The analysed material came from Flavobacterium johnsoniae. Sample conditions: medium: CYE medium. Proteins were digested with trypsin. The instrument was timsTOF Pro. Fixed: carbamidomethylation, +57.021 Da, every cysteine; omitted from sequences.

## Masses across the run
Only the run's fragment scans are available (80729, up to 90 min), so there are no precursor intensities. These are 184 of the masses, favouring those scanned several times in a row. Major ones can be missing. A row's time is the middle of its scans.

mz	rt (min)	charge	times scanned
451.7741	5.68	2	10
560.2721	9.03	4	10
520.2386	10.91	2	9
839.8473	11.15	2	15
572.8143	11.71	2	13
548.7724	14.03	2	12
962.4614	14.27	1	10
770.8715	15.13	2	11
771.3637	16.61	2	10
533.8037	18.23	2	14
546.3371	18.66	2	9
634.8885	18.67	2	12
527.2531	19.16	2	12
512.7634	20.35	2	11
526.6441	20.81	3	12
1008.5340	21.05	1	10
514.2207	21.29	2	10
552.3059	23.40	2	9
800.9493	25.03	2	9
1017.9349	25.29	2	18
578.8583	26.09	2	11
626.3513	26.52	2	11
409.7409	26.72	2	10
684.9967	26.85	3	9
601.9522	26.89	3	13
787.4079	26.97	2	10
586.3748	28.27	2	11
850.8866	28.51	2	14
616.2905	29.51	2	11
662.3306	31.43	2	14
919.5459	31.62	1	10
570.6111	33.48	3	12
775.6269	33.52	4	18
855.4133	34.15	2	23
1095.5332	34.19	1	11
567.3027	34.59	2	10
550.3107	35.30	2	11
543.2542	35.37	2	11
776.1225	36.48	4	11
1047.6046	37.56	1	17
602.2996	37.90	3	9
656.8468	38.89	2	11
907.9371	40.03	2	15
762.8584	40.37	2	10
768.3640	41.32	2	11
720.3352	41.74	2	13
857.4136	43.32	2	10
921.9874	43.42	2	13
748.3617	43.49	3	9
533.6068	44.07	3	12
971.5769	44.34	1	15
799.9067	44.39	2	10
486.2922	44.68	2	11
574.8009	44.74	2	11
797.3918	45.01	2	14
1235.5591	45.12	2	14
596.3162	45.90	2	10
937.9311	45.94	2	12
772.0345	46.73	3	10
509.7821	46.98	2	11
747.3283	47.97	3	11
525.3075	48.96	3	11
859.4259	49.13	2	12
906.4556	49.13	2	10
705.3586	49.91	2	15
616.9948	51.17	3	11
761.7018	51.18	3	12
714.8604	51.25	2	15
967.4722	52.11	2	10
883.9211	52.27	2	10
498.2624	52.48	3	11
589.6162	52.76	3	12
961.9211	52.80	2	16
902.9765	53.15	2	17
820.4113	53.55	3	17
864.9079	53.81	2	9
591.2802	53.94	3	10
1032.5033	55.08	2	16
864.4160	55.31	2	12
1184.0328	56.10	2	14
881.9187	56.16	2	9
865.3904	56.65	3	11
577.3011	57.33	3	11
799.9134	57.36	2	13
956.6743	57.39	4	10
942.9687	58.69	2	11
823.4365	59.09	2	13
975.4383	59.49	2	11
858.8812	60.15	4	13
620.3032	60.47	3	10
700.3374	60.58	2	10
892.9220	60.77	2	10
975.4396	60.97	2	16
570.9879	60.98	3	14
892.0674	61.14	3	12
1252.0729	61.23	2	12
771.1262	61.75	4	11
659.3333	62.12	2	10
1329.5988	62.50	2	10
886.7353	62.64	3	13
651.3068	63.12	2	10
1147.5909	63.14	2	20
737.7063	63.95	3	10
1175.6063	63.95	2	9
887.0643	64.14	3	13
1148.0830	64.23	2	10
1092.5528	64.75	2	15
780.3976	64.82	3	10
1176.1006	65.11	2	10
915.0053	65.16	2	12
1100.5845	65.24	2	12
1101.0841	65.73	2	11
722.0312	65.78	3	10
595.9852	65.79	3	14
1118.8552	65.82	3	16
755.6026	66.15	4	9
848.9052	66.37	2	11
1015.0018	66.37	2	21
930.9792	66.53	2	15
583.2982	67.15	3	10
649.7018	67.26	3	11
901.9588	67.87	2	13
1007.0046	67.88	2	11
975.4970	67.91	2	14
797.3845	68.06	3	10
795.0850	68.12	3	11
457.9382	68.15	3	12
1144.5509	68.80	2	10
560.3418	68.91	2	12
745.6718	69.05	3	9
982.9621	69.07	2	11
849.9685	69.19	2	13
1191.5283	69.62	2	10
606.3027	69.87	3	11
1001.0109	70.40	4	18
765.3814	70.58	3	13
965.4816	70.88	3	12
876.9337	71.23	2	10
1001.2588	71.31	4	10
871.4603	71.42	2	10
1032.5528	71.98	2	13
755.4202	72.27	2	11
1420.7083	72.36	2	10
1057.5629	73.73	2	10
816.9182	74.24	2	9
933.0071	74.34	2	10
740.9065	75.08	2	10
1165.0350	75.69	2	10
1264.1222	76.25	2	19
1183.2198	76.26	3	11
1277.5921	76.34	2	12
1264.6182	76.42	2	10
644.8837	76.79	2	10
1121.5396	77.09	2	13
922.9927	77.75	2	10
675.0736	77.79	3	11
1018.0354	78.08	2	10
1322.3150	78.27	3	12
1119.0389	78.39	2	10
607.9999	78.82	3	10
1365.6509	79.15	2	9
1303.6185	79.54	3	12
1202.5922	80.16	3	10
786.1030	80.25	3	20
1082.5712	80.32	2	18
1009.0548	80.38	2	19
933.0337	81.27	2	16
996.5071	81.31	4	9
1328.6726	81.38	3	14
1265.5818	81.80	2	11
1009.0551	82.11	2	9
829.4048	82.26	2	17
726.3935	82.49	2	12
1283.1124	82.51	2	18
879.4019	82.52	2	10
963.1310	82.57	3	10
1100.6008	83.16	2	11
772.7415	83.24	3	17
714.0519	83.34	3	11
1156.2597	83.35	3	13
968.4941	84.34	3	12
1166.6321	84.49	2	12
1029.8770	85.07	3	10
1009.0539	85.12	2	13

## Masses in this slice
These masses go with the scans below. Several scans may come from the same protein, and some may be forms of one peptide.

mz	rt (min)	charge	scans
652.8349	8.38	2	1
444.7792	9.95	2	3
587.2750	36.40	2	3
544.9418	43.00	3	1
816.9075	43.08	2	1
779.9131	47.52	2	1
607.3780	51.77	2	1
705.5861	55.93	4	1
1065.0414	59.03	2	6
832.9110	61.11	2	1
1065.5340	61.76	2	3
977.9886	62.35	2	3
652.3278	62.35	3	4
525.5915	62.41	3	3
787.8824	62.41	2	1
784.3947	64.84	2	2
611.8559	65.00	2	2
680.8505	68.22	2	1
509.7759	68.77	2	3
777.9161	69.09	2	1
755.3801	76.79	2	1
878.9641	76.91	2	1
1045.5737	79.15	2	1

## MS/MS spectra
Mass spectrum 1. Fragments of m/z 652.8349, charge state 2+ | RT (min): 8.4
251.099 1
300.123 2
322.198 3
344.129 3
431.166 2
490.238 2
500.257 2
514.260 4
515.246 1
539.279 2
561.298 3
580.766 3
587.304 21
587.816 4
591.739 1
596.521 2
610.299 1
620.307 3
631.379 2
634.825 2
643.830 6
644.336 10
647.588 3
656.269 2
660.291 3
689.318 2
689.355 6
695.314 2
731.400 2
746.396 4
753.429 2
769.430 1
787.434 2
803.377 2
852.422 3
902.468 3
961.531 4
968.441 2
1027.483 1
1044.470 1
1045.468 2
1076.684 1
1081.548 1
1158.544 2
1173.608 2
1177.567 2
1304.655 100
Proposed sequence: MPDSKDKDQLK [highly likely]
Ions assigned:
| m/z | ion |
|---|---|
| 1304.655 | precursor |
| 587.304 | y10²⁺ |
| 643.830 | precursor-H2O²⁺ |
| 746.396 | y6 |
| 961.531 | y8 |
| 344.129 | b3 |
| 1173.608 | y10 |
| 631.379 | y5 |
| 1045.468 | b9 |
| 656.269 | b6-H2O |
| 1158.544 | b10 |
| 431.166 | b4 |

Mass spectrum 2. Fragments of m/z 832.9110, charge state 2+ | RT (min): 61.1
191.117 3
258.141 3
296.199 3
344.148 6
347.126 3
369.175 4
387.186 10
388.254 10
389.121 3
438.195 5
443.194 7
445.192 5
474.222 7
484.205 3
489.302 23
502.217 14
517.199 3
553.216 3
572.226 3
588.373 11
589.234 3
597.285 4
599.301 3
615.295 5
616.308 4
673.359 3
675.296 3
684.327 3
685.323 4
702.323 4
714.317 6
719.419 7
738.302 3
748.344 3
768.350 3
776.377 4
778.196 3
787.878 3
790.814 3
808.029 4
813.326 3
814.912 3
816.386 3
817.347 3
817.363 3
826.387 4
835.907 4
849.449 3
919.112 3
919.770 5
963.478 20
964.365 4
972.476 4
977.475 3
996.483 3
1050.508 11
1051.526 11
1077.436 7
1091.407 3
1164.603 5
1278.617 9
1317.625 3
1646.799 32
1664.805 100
Proposed sequence: LGTDDLSDEMVTIQK [almost certain]
Ions assigned:
| m/z | ion |
|---|---|
| 1664.805 | precursor |
| 489.302 | y4 |
| 963.478 | y8 |
| 502.217 | b5 |
| 588.373 | y5 |
| 1050.508 | y9 |
| 388.254 | y3 |
| 387.186 | b4 |
| 1278.617 | y11 |
| 719.419 | y6 |
| 1077.436 | b10 |
| 615.295 | b6 |
| 445.192 | internal TDDL |
| 597.285 | b6-H2O |
| 369.175 | b4-H2O |
| 702.323 | b7 |
| 484.205 | b5-H2O |
| 817.363 | b8 |
| 258.141 | y2-NH3 |
| 684.327 | b7-H2O |

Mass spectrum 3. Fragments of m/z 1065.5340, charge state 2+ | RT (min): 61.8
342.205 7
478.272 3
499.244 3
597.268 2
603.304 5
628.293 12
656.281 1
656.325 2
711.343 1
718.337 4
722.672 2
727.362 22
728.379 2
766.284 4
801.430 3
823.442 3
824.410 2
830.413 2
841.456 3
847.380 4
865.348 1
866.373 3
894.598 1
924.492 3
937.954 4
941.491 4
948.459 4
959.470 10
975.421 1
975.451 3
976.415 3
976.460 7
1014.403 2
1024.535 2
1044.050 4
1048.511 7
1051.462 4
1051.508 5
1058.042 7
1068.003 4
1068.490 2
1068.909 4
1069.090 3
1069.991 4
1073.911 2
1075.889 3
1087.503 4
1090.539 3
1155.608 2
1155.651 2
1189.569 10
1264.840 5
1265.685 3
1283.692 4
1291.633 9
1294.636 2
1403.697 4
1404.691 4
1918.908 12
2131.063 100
Proposed sequence: VIEN(deam)GNVITTIQEDNNDIK [more likely than not]; else VIENGN(deam)VITTIQEDNNDIK [less likely]
Positional isomers that this scan does not fully resolve.
Ions assigned under the best match:
| m/z | ion |
|---|---|
| 727.362 | b7 |
| 628.293 | b6 |
| 959.470 | y17²⁺ |
| 1189.569 | y10 |
| 342.205 | b3 |
| 603.304 | y5 |
| 941.491 | b9 |
| 1404.691 | y12 isotope |
| 1403.697 | y12 |
| 847.380 | y7 |
| 718.337 | y6 |
| 1283.692 | b12 |
| 1265.685 | b12-H2O |
| 975.451 | y8 |
| 1024.535 | b10-H2O |
| 1155.608 | b11 |

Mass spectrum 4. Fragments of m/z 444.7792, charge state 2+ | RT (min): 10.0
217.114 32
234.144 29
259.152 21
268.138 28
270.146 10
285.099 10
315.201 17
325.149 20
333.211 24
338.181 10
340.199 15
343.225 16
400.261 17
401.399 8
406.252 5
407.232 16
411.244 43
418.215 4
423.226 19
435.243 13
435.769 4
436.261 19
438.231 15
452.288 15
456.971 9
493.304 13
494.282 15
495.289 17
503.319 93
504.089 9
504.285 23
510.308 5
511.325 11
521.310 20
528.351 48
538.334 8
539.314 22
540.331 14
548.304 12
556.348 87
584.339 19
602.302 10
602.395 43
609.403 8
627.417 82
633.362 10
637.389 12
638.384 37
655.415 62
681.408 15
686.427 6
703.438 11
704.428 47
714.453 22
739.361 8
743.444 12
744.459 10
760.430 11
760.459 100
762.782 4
Proposed sequence: KGTVGIVSK [almost certain]
Ions assigned:
| m/z | ion |
|---|---|
| 760.459 | y8 |
| 503.319 | y5 |
| 556.348 | b6 |
| 627.417 | a7 |
| 655.415 | b7 |
| 528.351 | a6 |
| 602.395 | y6 |
| 638.384 | b7-NH3 |
| 234.144 | y2 |
| 333.211 | y3 |
| 539.314 | b6-NH3 |
| 436.261 | precursor-NH3²⁺ |
| 315.201 | y3-H2O |
| 703.438 | y7 |
| 270.146 | b3-NH3 |
| 538.334 | b6-H2O |
| 435.769 | precursor-H2O²⁺ |

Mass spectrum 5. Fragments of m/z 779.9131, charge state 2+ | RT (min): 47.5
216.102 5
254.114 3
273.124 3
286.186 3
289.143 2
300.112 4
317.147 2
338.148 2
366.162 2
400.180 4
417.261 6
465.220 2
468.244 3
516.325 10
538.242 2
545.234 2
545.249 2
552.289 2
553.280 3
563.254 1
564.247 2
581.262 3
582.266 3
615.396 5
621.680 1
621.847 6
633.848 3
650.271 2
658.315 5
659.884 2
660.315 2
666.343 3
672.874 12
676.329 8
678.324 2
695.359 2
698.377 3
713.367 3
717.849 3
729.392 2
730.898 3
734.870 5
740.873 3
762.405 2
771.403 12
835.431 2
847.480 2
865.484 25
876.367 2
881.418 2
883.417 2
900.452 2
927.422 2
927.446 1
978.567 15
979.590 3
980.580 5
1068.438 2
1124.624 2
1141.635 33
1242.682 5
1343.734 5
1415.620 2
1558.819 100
Proposed sequence: TNTTYLSYVVNKR [almost certain]
Ions assigned:
| m/z | ion |
|---|---|
| 1558.819 | precursor |
| 1141.635 | y9 |
| 865.484 | y7 |
| 978.567 | y8 |
| 771.403 | precursor-NH3²⁺ |
| 516.325 | y4 |
| 676.329 | b6-H2O |
| 621.847 | y10²⁺ |
| 417.261 | y3 |
| 216.102 | b2 |
| 615.396 | y5 |
| 1343.734 | y11 |
| 1242.682 | y10 |
| 400.180 | b4-H2O |
| 286.186 | y2-NH3 |
| 581.262 | b5 |
| 729.392 | y12²⁺ |
| 847.480 | y7-H2O |
| 927.422 | b8-NH3 |
| 317.147 | b3 |
| 1124.624 | y9-NH3 |
| 563.254 | b5-H2O |

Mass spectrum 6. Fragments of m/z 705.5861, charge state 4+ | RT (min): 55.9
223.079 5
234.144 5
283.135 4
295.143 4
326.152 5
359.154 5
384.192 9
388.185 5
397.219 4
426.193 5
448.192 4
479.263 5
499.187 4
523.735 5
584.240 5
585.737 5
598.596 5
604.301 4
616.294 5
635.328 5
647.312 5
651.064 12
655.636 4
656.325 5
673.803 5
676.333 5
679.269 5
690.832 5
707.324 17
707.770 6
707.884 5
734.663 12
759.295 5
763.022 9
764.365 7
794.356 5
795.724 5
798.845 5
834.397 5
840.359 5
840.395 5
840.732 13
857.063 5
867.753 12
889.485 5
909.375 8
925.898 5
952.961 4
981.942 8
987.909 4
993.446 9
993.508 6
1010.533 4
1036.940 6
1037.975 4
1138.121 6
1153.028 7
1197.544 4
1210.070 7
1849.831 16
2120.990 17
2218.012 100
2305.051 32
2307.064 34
Proposed sequence: NSVTLSPGTLGLSDKDYYNSDDKDSK [highly likely]
Ions assigned:
| m/z | ion |
|---|---|
| 2218.012 | y20 |
| 2305.051 | y21 |
| 2120.990 | y19 |
| 707.324 | y6 |
| 1849.831 | y16 |
| 840.732 | y23³⁺ isotope |
| 384.192 | b4-H2O |
| 981.942 | y17²⁺ |
| 1153.028 | y21²⁺ |
| 794.356 | y7 |
| 840.359 | y14²⁺ |
| 359.154 | internal DKD |
| 234.144 | y2 |
| 840.395 | y23³⁺ |
| 1010.533 | b11-NH3 |
| 283.135 | b3-H2O |

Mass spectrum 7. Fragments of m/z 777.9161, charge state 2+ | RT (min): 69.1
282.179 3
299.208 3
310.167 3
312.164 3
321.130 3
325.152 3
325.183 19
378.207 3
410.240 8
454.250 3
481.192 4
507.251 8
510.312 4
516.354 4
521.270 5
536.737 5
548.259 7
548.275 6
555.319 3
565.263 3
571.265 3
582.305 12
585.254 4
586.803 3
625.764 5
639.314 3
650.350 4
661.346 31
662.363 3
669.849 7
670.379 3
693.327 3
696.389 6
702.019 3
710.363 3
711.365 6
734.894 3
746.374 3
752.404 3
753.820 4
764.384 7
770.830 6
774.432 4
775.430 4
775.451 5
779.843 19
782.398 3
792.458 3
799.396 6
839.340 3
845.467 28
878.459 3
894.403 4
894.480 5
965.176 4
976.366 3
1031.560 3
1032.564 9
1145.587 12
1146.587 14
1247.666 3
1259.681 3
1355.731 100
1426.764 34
Proposed sequence: GAAPINWAIINGETK [almost certain]
Ions assigned:
| m/z | ion |
|---|---|
| 1355.731 | y12 |
| 1426.764 | y13 |
| 661.346 | y6 |
| 845.467 | y8 |
| 1146.587 | y10 isotope |
| 582.305 | internal PINWA |
| 1145.587 | y10 |
| 507.251 | b6-NH3 |
| 410.240 | b5 |
| 669.849 | y12-NH3²⁺ |
| 764.384 | b8-NH3 |
| 548.275 | y5 |
| 894.480 | b9 |
| 774.432 | y7 |
| 693.327 | b7-NH3 |
| 710.363 | b7 |
| 282.179 | internal API |
| 1031.560 | y9 |

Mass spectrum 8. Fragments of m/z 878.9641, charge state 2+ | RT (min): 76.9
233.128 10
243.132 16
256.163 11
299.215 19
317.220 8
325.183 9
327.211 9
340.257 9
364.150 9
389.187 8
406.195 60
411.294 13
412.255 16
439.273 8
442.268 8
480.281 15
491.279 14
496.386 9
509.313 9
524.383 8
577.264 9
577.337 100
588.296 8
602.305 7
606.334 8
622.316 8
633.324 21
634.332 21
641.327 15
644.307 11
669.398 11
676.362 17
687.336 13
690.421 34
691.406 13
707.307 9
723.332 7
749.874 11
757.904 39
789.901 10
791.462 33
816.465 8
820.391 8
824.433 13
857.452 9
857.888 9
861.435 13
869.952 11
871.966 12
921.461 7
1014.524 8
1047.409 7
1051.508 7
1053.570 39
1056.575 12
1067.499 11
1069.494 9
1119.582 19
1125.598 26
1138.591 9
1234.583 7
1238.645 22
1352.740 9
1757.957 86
Proposed sequence: LEYLNADFTLPYVAK [almost certain]
Ions assigned:
| m/z | ion |
|---|---|
| 577.337 | y5 |
| 406.195 | b3 |
| 1053.570 | y9 |
| 757.904 | y13²⁺ |
| 690.421 | y6 |
| 791.462 | y7 |
| 1238.645 | y11 |
| 633.324 | b5 |
| 676.362 | y12²⁺ |
| 243.132 | b2 |
| 480.281 | y4 |
| 687.336 | b6-NH3 |
| 869.952 | precursor-H2O²⁺ |
| 1067.499 | b9 |
| 364.150 | internal DFT |
| 317.220 | y3 |

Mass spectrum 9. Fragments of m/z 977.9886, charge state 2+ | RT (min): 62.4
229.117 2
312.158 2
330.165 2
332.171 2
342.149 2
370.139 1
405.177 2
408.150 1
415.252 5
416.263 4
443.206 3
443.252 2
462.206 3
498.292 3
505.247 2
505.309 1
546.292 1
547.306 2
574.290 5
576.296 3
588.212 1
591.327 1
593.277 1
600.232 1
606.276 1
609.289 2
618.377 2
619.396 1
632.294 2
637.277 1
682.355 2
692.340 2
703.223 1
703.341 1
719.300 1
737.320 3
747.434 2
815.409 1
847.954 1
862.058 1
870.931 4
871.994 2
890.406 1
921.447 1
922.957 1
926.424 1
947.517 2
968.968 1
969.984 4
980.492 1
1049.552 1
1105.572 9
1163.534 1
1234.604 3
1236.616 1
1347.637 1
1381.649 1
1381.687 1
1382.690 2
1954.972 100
Proposed sequence: ITDIMFEGTAEELKETK [almost certain]
Ions assigned:
| m/z | ion |
|---|---|
| 1954.972 | precursor |
| 1105.572 | y10 |
| 415.252 | a4 |
| 574.290 | b5 |
| 870.931 | y15²⁺ |
| 1234.604 | y11 |
| 609.289 | y11-NH3²⁺ |
| 947.517 | y8 |
| 1382.690 | y12 isotope |
| 443.252 | b4 |
| 330.165 | b3 |
| 618.377 | y5 |
| 747.434 | y6 |
| 312.158 | b3-H2O |
| 921.447 | y16²⁺ |
| 703.341 | b6-H2O |
| 1381.687 | y12 |
| 968.968 | precursor-H2O²⁺ |

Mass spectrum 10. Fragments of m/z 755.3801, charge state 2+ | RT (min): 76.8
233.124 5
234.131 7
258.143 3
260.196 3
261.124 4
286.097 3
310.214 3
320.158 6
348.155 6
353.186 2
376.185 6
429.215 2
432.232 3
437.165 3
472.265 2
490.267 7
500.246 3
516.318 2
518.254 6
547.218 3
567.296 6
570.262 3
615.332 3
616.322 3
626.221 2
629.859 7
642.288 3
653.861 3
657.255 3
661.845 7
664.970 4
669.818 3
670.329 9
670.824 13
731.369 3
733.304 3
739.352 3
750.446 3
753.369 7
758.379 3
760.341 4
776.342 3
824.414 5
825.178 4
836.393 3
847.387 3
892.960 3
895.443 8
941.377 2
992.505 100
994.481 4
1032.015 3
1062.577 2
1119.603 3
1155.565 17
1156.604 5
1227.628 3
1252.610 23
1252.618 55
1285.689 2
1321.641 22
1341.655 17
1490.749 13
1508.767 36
Proposed sequence: GLSPYPAAWCFLK [almost certain]
Ions assigned:
| m/z | ion |
|---|---|
| 992.505 | y8 |
| 1252.618 | y10 |
| 1321.641 | y11-H2O |
| 1155.565 | y9 |
| 670.824 | y11²⁺ isotope |
| 670.329 | y11²⁺ |
| 895.443 | y7 |
| 490.267 | a5 |
| 753.369 | y5 |
| 348.155 | internal SPY |
| 518.254 | b5 |
| 567.296 | y4 |
| 824.414 | y6 |
| 261.124 | internal PY |
| 500.246 | b5-H2O |
| 258.143 | b3 |
| 260.196 | y2 |
| 429.215 | internal PYPA |

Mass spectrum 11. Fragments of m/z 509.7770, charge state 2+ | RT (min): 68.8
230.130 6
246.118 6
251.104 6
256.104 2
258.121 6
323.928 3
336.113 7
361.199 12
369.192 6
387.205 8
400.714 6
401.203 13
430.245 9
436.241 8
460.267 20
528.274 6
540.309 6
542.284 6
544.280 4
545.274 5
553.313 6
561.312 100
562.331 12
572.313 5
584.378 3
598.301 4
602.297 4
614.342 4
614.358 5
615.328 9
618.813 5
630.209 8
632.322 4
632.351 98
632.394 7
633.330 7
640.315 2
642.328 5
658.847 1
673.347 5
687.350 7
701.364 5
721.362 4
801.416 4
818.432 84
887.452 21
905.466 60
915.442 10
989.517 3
Proposed sequence: ISWATVWR [almost certain]
Ions assigned:
| m/z | ion |
|---|---|
| 561.312 | y4 |
| 632.351 | y5 |
| 818.432 | y6 |
| 905.466 | y7 |
| 887.452 | y7-H2O |
| 460.267 | y3 |
| 401.203 | y6-NH3²⁺ |
| 361.199 | y2 |
| 615.328 | y5-NH3 |
| 387.205 | b3 |
| 400.714 | y6-H2O²⁺ |
| 369.192 | b3-H2O |
| 614.342 | y5-H2O |

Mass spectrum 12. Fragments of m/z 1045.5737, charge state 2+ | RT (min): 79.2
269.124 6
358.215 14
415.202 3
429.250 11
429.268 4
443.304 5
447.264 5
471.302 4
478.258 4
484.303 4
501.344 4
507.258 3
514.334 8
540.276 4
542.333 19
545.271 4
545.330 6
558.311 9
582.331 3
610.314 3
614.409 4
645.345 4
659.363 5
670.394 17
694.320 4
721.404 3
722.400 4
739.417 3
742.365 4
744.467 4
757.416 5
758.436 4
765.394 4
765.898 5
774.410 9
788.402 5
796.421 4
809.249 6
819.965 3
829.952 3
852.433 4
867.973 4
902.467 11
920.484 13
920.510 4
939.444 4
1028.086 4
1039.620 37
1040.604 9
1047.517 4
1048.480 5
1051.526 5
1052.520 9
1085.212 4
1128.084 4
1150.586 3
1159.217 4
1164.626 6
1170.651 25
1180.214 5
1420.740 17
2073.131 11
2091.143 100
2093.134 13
Proposed sequence: IMLLAQSYMPAQELQILK [about even]; else IMLLAQSYMPAQEIQILK [about even]
The sequence fits with Ile and with Leu.
Ions assigned under the best match:
| m/z | ion |
|---|---|
| 1039.620 | y9 |
| 1170.651 | y10 |
| 542.333 | b5 |
| 670.394 | b6 |
| 1420.740 | y12 |
| 358.215 | b3 |
| 920.484 | b8 |
| 429.250 | internal MLLA |
| 902.467 | b8-H2O |
| 765.898 | y13-H2O²⁺ |
| 443.304 | a4 |
| 1051.526 | b9 |
| 757.416 | b7 |
| 501.344 | y4 |
| 471.302 | b4 |
| 739.417 | b7-H2O |

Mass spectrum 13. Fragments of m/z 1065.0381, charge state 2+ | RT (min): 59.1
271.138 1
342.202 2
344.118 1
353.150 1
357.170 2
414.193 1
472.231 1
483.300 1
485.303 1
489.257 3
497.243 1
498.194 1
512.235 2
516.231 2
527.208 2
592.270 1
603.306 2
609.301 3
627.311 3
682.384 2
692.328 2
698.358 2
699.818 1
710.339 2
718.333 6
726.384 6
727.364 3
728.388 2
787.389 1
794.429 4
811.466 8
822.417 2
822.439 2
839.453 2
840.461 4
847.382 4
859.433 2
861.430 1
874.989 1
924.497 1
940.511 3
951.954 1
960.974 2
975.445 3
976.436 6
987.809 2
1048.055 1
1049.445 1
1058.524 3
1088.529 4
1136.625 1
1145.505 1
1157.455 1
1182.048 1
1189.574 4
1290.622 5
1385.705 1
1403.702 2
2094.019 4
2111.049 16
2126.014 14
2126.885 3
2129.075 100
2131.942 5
Proposed sequence: VIENGNVITTIQEDNNDIK [almost certain]
Ions assigned:
| m/z | ion |
|---|---|
| 2129.075 | precursor |
| 811.466 | a8 |
| 726.384 | b7 |
| 718.333 | y6 |
| 1290.622 | y11 |
| 1189.574 | y10 |
| 1088.529 | y9 |
| 847.382 | y7 |
| 489.257 | y4 |
| 975.445 | y8 |
| 627.311 | b6 |
| 940.511 | b9 |
| 609.301 | b6-H2O |
| 839.453 | b8 |
| 603.306 | y5 |
| 1403.702 | y12 |
| 342.202 | b3 |
| 822.439 | b8-NH3 |
| 472.231 | y4-NH3 |
| 1385.705 | y12-H2O |
| 271.138 | internal GNV |
| 344.118 | internal DNN |
| 1136.625 | b11-H2O |

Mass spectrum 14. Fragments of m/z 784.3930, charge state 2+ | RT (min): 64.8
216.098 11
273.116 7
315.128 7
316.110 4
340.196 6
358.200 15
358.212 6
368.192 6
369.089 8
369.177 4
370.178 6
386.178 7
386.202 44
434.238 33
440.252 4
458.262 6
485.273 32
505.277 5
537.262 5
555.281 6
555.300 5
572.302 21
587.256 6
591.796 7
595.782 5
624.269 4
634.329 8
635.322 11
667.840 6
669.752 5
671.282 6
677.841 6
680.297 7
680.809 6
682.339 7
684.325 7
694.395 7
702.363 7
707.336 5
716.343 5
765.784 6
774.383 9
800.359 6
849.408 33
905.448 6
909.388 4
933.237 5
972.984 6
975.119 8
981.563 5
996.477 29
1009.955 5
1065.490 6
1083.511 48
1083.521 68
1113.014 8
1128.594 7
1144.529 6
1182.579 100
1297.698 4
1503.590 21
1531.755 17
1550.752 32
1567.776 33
Proposed sequence: NTGIVSFTNAEWTK [almost certain]
Ions assigned:
| m/z | ion |
|---|---|
| 1182.579 | y10 |
| 1083.511 | y9 |
| 386.202 | b4 |
| 1567.776 | precursor |
| 434.238 | y3 |
| 849.408 | y7 |
| 485.273 | b5 |
| 996.477 | y8 |
| 572.302 | b6 |
| 216.098 | b2 |
| 634.329 | y5 |
| 591.796 | y10²⁺ |
| 315.128 | internal NAE |
| 273.116 | b3 |
| 667.840 | y12-H2O²⁺ |
| 368.192 | b4-H2O |
| 555.281 | b6-NH3 |
| 1065.490 | y9-H2O |
| 369.177 | b4-NH3 |

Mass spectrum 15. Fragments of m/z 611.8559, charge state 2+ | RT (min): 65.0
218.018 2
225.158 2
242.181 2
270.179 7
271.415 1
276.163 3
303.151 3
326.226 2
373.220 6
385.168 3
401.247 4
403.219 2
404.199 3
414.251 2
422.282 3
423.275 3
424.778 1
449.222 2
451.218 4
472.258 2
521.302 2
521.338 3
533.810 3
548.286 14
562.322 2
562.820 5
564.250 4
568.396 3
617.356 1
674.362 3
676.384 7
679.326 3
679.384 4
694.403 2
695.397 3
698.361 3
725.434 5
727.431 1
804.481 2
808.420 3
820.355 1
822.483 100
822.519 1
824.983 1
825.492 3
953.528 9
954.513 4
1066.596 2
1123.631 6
Proposed sequence: VGIMPGFVFKK [almost certain]
Ions assigned:
| m/z | ion |
|---|---|
| 822.483 | y7 |
| 548.286 | internal PGFVF |
| 953.528 | y8 |
| 270.179 | b3 |
| 676.384 | internal PGFVFK |
| 1123.631 | y10 |
| 725.434 | y6 |
| 533.810 | y9²⁺ |
| 422.282 | y3 |
| 521.338 | y4 |
| 562.322 | y10²⁺ |
| 1066.596 | y9 |

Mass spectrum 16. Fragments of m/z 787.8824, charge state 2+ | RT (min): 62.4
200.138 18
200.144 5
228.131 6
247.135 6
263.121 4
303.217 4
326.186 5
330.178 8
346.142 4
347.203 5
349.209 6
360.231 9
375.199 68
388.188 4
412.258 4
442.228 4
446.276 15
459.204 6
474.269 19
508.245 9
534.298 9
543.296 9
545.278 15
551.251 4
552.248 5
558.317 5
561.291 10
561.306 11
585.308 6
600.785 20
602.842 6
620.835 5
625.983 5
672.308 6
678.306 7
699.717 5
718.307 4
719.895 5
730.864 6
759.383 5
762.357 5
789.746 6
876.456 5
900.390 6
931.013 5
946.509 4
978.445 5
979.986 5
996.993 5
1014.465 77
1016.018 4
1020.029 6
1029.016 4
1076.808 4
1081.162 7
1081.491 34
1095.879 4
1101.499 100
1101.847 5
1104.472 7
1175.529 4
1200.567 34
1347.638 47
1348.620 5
Proposed sequence: NLFVSPEDDFHVR [almost certain]
Ions assigned:
| m/z | ion |
|---|---|
| 1101.499 | y9 |
| 1014.465 | y8 |
| 375.199 | b3 |
| 1347.638 | y11 |
| 1200.567 | y10 |
| 600.785 | y10²⁺ |
| 474.269 | b4 |
| 200.138 | a2 |
| 446.276 | a4 |
| 561.306 | b5 |
| 360.231 | internal LFV |
| 543.296 | b5-H2O |
| 900.390 | y7-NH3 |
| 730.864 | y12²⁺ |
| 228.131 | b2 |
| 459.204 | y7²⁺ |
| 558.317 | y4 |
| 347.203 | a3 |
| 551.251 | y9²⁺ |

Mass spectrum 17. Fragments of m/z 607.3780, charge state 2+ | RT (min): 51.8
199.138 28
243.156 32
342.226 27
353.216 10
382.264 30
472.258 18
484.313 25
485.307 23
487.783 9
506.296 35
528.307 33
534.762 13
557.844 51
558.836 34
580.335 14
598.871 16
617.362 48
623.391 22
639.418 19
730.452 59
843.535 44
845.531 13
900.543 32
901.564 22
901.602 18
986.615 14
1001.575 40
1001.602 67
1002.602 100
Proposed sequence: VLTGLINKIDK [almost certain]
Ions assigned:
| m/z | ion |
|---|---|
| 1001.602 | y9 |
| 730.452 | y6 |
| 557.844 | y10²⁺ |
| 617.362 | y5 |
| 843.535 | y7 |
| 900.543 | y8 |
| 484.313 | b5 |
| 485.307 | y4-H2O |
| 598.871 | precursor-NH3²⁺ |
| 353.216 | b4-H2O |

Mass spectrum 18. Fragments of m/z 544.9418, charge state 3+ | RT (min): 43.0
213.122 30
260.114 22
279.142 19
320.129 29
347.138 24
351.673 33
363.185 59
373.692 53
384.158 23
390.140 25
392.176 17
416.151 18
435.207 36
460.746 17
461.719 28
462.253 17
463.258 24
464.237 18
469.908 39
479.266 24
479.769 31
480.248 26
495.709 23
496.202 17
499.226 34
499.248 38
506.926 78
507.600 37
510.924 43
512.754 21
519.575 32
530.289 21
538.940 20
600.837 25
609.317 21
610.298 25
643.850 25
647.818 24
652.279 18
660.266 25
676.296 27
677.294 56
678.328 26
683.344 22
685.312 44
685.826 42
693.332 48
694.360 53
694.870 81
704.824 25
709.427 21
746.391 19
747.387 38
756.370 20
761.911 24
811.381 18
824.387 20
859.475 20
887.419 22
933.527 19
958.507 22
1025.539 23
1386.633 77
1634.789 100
Proposed sequence: NMTSKDPLHFVDTK [almost certain]
Ions assigned:
| m/z | ion |
|---|---|
| 506.926 | y13³⁺ |
| 363.185 | y3 |
| 677.294 | b6 |
| 373.692 | y6²⁺ |
| 694.360 | y12²⁺ |
| 693.332 | b12²⁺ |
| 435.207 | b8-H2O²⁺ |
| 499.226 | internal HFVD |
| 320.129 | internal MTS |
| 643.850 | y11²⁺ |
| 660.266 | b6-NH3 |
| 347.138 | b3 |
| 887.419 | b8 |
| 609.317 | y5 |
| 512.754 | b9²⁺ |
| 538.940 | precursor-H2O³⁺ |
| 859.475 | y7 |
| 746.391 | y6 |
| 462.253 | y4 |

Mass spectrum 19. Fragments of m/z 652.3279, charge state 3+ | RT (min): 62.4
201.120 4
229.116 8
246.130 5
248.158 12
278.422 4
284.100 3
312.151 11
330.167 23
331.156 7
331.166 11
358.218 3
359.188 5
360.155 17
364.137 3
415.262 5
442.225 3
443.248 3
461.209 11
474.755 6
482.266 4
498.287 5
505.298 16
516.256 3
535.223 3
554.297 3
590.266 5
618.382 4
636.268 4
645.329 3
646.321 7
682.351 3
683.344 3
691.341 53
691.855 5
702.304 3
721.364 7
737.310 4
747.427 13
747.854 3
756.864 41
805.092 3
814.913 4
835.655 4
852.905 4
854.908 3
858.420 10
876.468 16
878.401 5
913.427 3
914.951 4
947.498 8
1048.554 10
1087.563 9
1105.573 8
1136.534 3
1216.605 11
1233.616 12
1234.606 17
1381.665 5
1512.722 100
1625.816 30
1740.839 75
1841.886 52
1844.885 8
Same neutral mass as scan 9, in a different charge state and at about the same time. The peaks in common include that scan's b3, b4, y5, y6, y8, y10, y11 and y12.
Proposed sequence: ITDIMFEGTAEELKETK [almost certain]
Ions assigned:
| m/z | ion |
|---|---|
| 1512.722 | y13 |
| 1740.839 | y15 |
| 691.341 | y12²⁺ |
| 1841.886 | y16 |
| 756.864 | y13²⁺ |
| 1625.816 | y14 |
| 330.167 | b3 |
| 1234.606 | y11 |
| 505.298 | y4 |
| 876.468 | y7 |
| 747.427 | y6 |
| 248.158 | y2 |
| 312.151 | b3-H2O |
| 1216.605 | y11-H2O |
| 461.209 | internal TDIM |
| 1048.554 | y9 |
| 1087.563 | y10-H2O |
| 947.498 | y8 |
| 1105.573 | y10 |
| 229.116 | internal DI |
| 721.364 | b6 |
| 646.321 | precursor-H2O³⁺ |
| 1381.665 | y12 |
| 359.188 | y3-H2O |
| 618.382 | y5 |
| 443.248 | b4 |
| 516.256 | y9-NH3²⁺ |
| 747.854 | y13-H2O²⁺ |
| 682.351 | y12-H2O²⁺ |

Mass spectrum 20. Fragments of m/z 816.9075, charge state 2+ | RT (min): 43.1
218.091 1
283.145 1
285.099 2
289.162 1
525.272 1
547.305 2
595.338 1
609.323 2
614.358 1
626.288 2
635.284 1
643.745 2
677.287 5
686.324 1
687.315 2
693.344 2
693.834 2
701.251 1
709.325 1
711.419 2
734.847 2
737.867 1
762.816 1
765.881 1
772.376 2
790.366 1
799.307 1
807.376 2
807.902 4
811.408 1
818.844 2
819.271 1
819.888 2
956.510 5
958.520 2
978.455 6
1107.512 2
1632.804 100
Proposed sequence: NMTSKDPLHFVDTK [about even]
Ions assigned:
| m/z | ion |
|---|---|
| 1632.804 | precursor |
| 677.287 | b6 |
| 956.510 | y8 |
| 807.902 | precursor-H2O²⁺ |
| 609.323 | y5 |
| 734.847 | b13-H2O²⁺ |

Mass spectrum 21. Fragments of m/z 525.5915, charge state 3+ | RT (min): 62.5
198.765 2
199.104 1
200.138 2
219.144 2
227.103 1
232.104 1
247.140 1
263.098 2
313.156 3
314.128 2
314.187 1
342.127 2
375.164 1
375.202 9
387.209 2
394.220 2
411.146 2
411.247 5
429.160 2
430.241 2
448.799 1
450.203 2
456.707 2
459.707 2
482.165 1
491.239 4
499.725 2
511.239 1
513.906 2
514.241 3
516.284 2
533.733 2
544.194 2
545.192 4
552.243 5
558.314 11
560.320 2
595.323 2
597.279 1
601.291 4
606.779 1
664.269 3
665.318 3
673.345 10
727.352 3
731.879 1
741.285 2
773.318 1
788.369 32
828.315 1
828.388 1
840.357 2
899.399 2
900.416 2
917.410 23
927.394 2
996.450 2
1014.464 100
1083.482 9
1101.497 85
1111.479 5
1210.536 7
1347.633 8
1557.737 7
Same neutral mass as scan 16, at another charge and at about the same time. The peaks in common include scan 16's b3, y4, y8, y9 and y11.
Proposed sequence: NLFVSPEDDFHVR [almost certain]
Ions assigned:
| m/z | ion |
|---|---|
| 1014.464 | y8 |
| 1101.497 | y9 |
| 788.369 | y6 |
| 917.410 | y7 |
| 558.314 | y4 |
| 673.345 | y5 |
| 1083.482 | y9-H2O |
| 375.202 | b3 |
| 1347.633 | y11 |
| 411.247 | y3 |
| 665.318 | y11-H2O²⁺ |
| 429.160 | internal SPED |
| 996.450 | y8-H2O |
| 394.220 | y3-NH3 |
| 342.127 | internal PED |
| 200.138 | a2 |
| 450.203 | y7-H2O²⁺ |
| 741.285 | internal PEDDFH |
| 899.399 | y7-H2O |
| 227.103 | internal PE |

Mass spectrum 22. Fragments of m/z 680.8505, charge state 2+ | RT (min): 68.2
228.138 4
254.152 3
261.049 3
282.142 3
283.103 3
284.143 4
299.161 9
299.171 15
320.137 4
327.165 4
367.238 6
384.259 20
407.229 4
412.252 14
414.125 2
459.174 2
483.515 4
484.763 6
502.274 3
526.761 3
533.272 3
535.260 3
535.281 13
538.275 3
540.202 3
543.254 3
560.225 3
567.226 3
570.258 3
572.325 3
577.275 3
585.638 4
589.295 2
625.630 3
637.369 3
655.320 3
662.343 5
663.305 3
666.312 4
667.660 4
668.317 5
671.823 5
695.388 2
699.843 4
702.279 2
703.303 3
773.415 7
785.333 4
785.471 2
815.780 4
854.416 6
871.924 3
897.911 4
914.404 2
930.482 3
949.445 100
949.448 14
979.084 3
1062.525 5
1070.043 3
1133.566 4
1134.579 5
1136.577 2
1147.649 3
Proposed sequence: INALPWMSAETK [highly likely]
Ions assigned:
| m/z | ion |
|---|---|
| 949.445 | y8 |
| 384.259 | a4 |
| 299.171 | b3 |
| 412.252 | b4 |
| 1134.579 | y10 isotope |
| 1062.525 | y9 |
| 1133.566 | y10 |
| 666.312 | y6 |
| 282.142 | b3-NH3 |
| 695.388 | b6 |

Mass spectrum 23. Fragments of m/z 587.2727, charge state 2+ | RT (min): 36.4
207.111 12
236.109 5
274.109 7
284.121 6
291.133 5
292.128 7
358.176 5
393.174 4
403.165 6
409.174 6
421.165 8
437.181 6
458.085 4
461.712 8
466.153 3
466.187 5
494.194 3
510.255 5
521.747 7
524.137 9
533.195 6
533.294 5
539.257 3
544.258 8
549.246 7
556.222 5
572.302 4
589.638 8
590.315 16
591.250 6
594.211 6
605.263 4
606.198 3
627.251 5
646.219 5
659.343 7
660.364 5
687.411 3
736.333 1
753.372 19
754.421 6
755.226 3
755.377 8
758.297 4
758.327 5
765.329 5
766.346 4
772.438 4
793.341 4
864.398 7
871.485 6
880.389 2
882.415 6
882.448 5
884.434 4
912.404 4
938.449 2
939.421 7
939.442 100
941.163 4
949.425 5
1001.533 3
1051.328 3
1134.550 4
Proposed sequence: SFGEYSNELK [highly likely]
Ions assigned:
| m/z | ion |
|---|---|
| 939.442 | y8 |
| 753.372 | y6 |
| 590.315 | y5 |
| 207.111 | a2 |
| 421.165 | b4 |
| 461.712 | y8-NH3²⁺ |
| 292.128 | b3 |
| 864.398 | y7-H2O |
| 882.415 | y7 |
| 403.165 | b4-H2O |
| 572.302 | y5-H2O |
| 393.174 | a4 |

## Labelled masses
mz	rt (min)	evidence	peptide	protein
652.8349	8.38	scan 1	MPDSKDKDQLK	Helix-turn-helix domain-containing protein (A0A1M5H1C5)
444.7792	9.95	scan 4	KGTVGIVSK	sucD
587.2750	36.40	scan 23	SFGEYSNELK	Helix-turn-helix domain-containing protein (A0A1M5H1C5)
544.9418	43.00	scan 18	NMTSKDPLHFVDTK	accD
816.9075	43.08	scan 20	NMTSKDPLHFVDTK (uncertain)	accD, if the peptide is right
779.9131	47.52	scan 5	TNTTYLSYVVNKR	Helix-turn-helix domain-containing protein (A0A1M5H1C5)
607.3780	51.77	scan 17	VLTGLINKIDK	Malonyl CoA-acyl carrier protein transacylase (A0A1M5FZ31)
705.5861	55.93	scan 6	NSVTLSPGTLGLSDKDYYNSDDKDSK	PgPepO oligopeptidase peptidase family M13 (A5FLC8)
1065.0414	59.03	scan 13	VIENGNVITTIQEDNNDIK	fmt
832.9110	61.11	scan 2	LGTDDLSDEMVTIQK	Helix-turn-helix domain-containing protein (A0A1M5H1C5)
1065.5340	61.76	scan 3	VIEN(deam)GNVITTIQEDNNDIK (site uncertain)	fmt
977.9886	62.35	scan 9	ITDIMFEGTAEELKETK	Malonyl CoA-acyl carrier protein transacylase (A0A1M5FZ31)
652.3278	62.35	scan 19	ITDIMFEGTAEELKETK	Malonyl CoA-acyl carrier protein transacylase (A0A1M5FZ31)
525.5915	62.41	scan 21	NLFVSPEDDFHVR	accD
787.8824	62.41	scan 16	NLFVSPEDDFHVR	accD
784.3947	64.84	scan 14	NTGIVSFTNAEWTK	HD domain-containing protein (A0A1M5JFB9)
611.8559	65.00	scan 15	VGIMPGFVFKK	sucD
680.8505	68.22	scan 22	INALPWMSAETK	PgPepO oligopeptidase peptidase family M13 (A5FLC8)
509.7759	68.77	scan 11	ISWATVWR	PgPepO oligopeptidase peptidase family M13 (A5FLC8)
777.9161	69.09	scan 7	GAAPINWAIINGETK	fmt
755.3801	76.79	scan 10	GLSPYPAAWCFLK	fmt
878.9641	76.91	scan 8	LEYLNADFTLPYVAK	Helix-turn-helix domain-containing protein (A0A1M5H1C5)
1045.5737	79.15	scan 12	IMLLAQSYMPAQELQILK (I or L uncertain)	DUF4846 domain-containing protein (A0A1M5SRJ3)

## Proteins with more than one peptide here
- Scans 1, 2, 5, 8 and 23: 5 peptides of Helix-turn-helix domain-containing protein (SAMN05444388_101657, A0A1M5H1C5). These scans cover residues 97-107, 370-384, 489-503, 507-519 and 523-532 of its 585 residues.
- Scans 3, 7, 10 and 13: 3 peptides of Methionyl-tRNA formyltransferase (fmt, A5FNN7). These scans cover residues 118-132, 184-202 and 229-241 of its 315 residues.
- Scans 4 and 15: 2 peptides of Succinate--CoA ligase [ADP-forming] subunit alpha (sucD, A5FFV4). These scans cover residues 135-153 of its 290 residues.
- Scans 6, 11 and 22: 3 peptides of PgPepO oligopeptidase peptidase family M13 (Fjoh_0959, A5FLC8). These scans cover residues 185-210, 409-420 and 634-641 of its 698 residues.
- Scans 9, 17 and 19: 2 peptides of Malonyl CoA-acyl carrier protein transacylase (SAMN05444388_101179, A0A1M5FZ31). These scans cover residues 42-58 and 273-283 of its 290 residues.
- Scans 16, 18 and 21: 2 peptides of Acetyl-coenzyme A carboxylase carboxyl transferase subunit beta (accD, A5FJY2). These scans cover residues 43-55 and 77-90 of its 284 residues. Scan 20 may belong here too.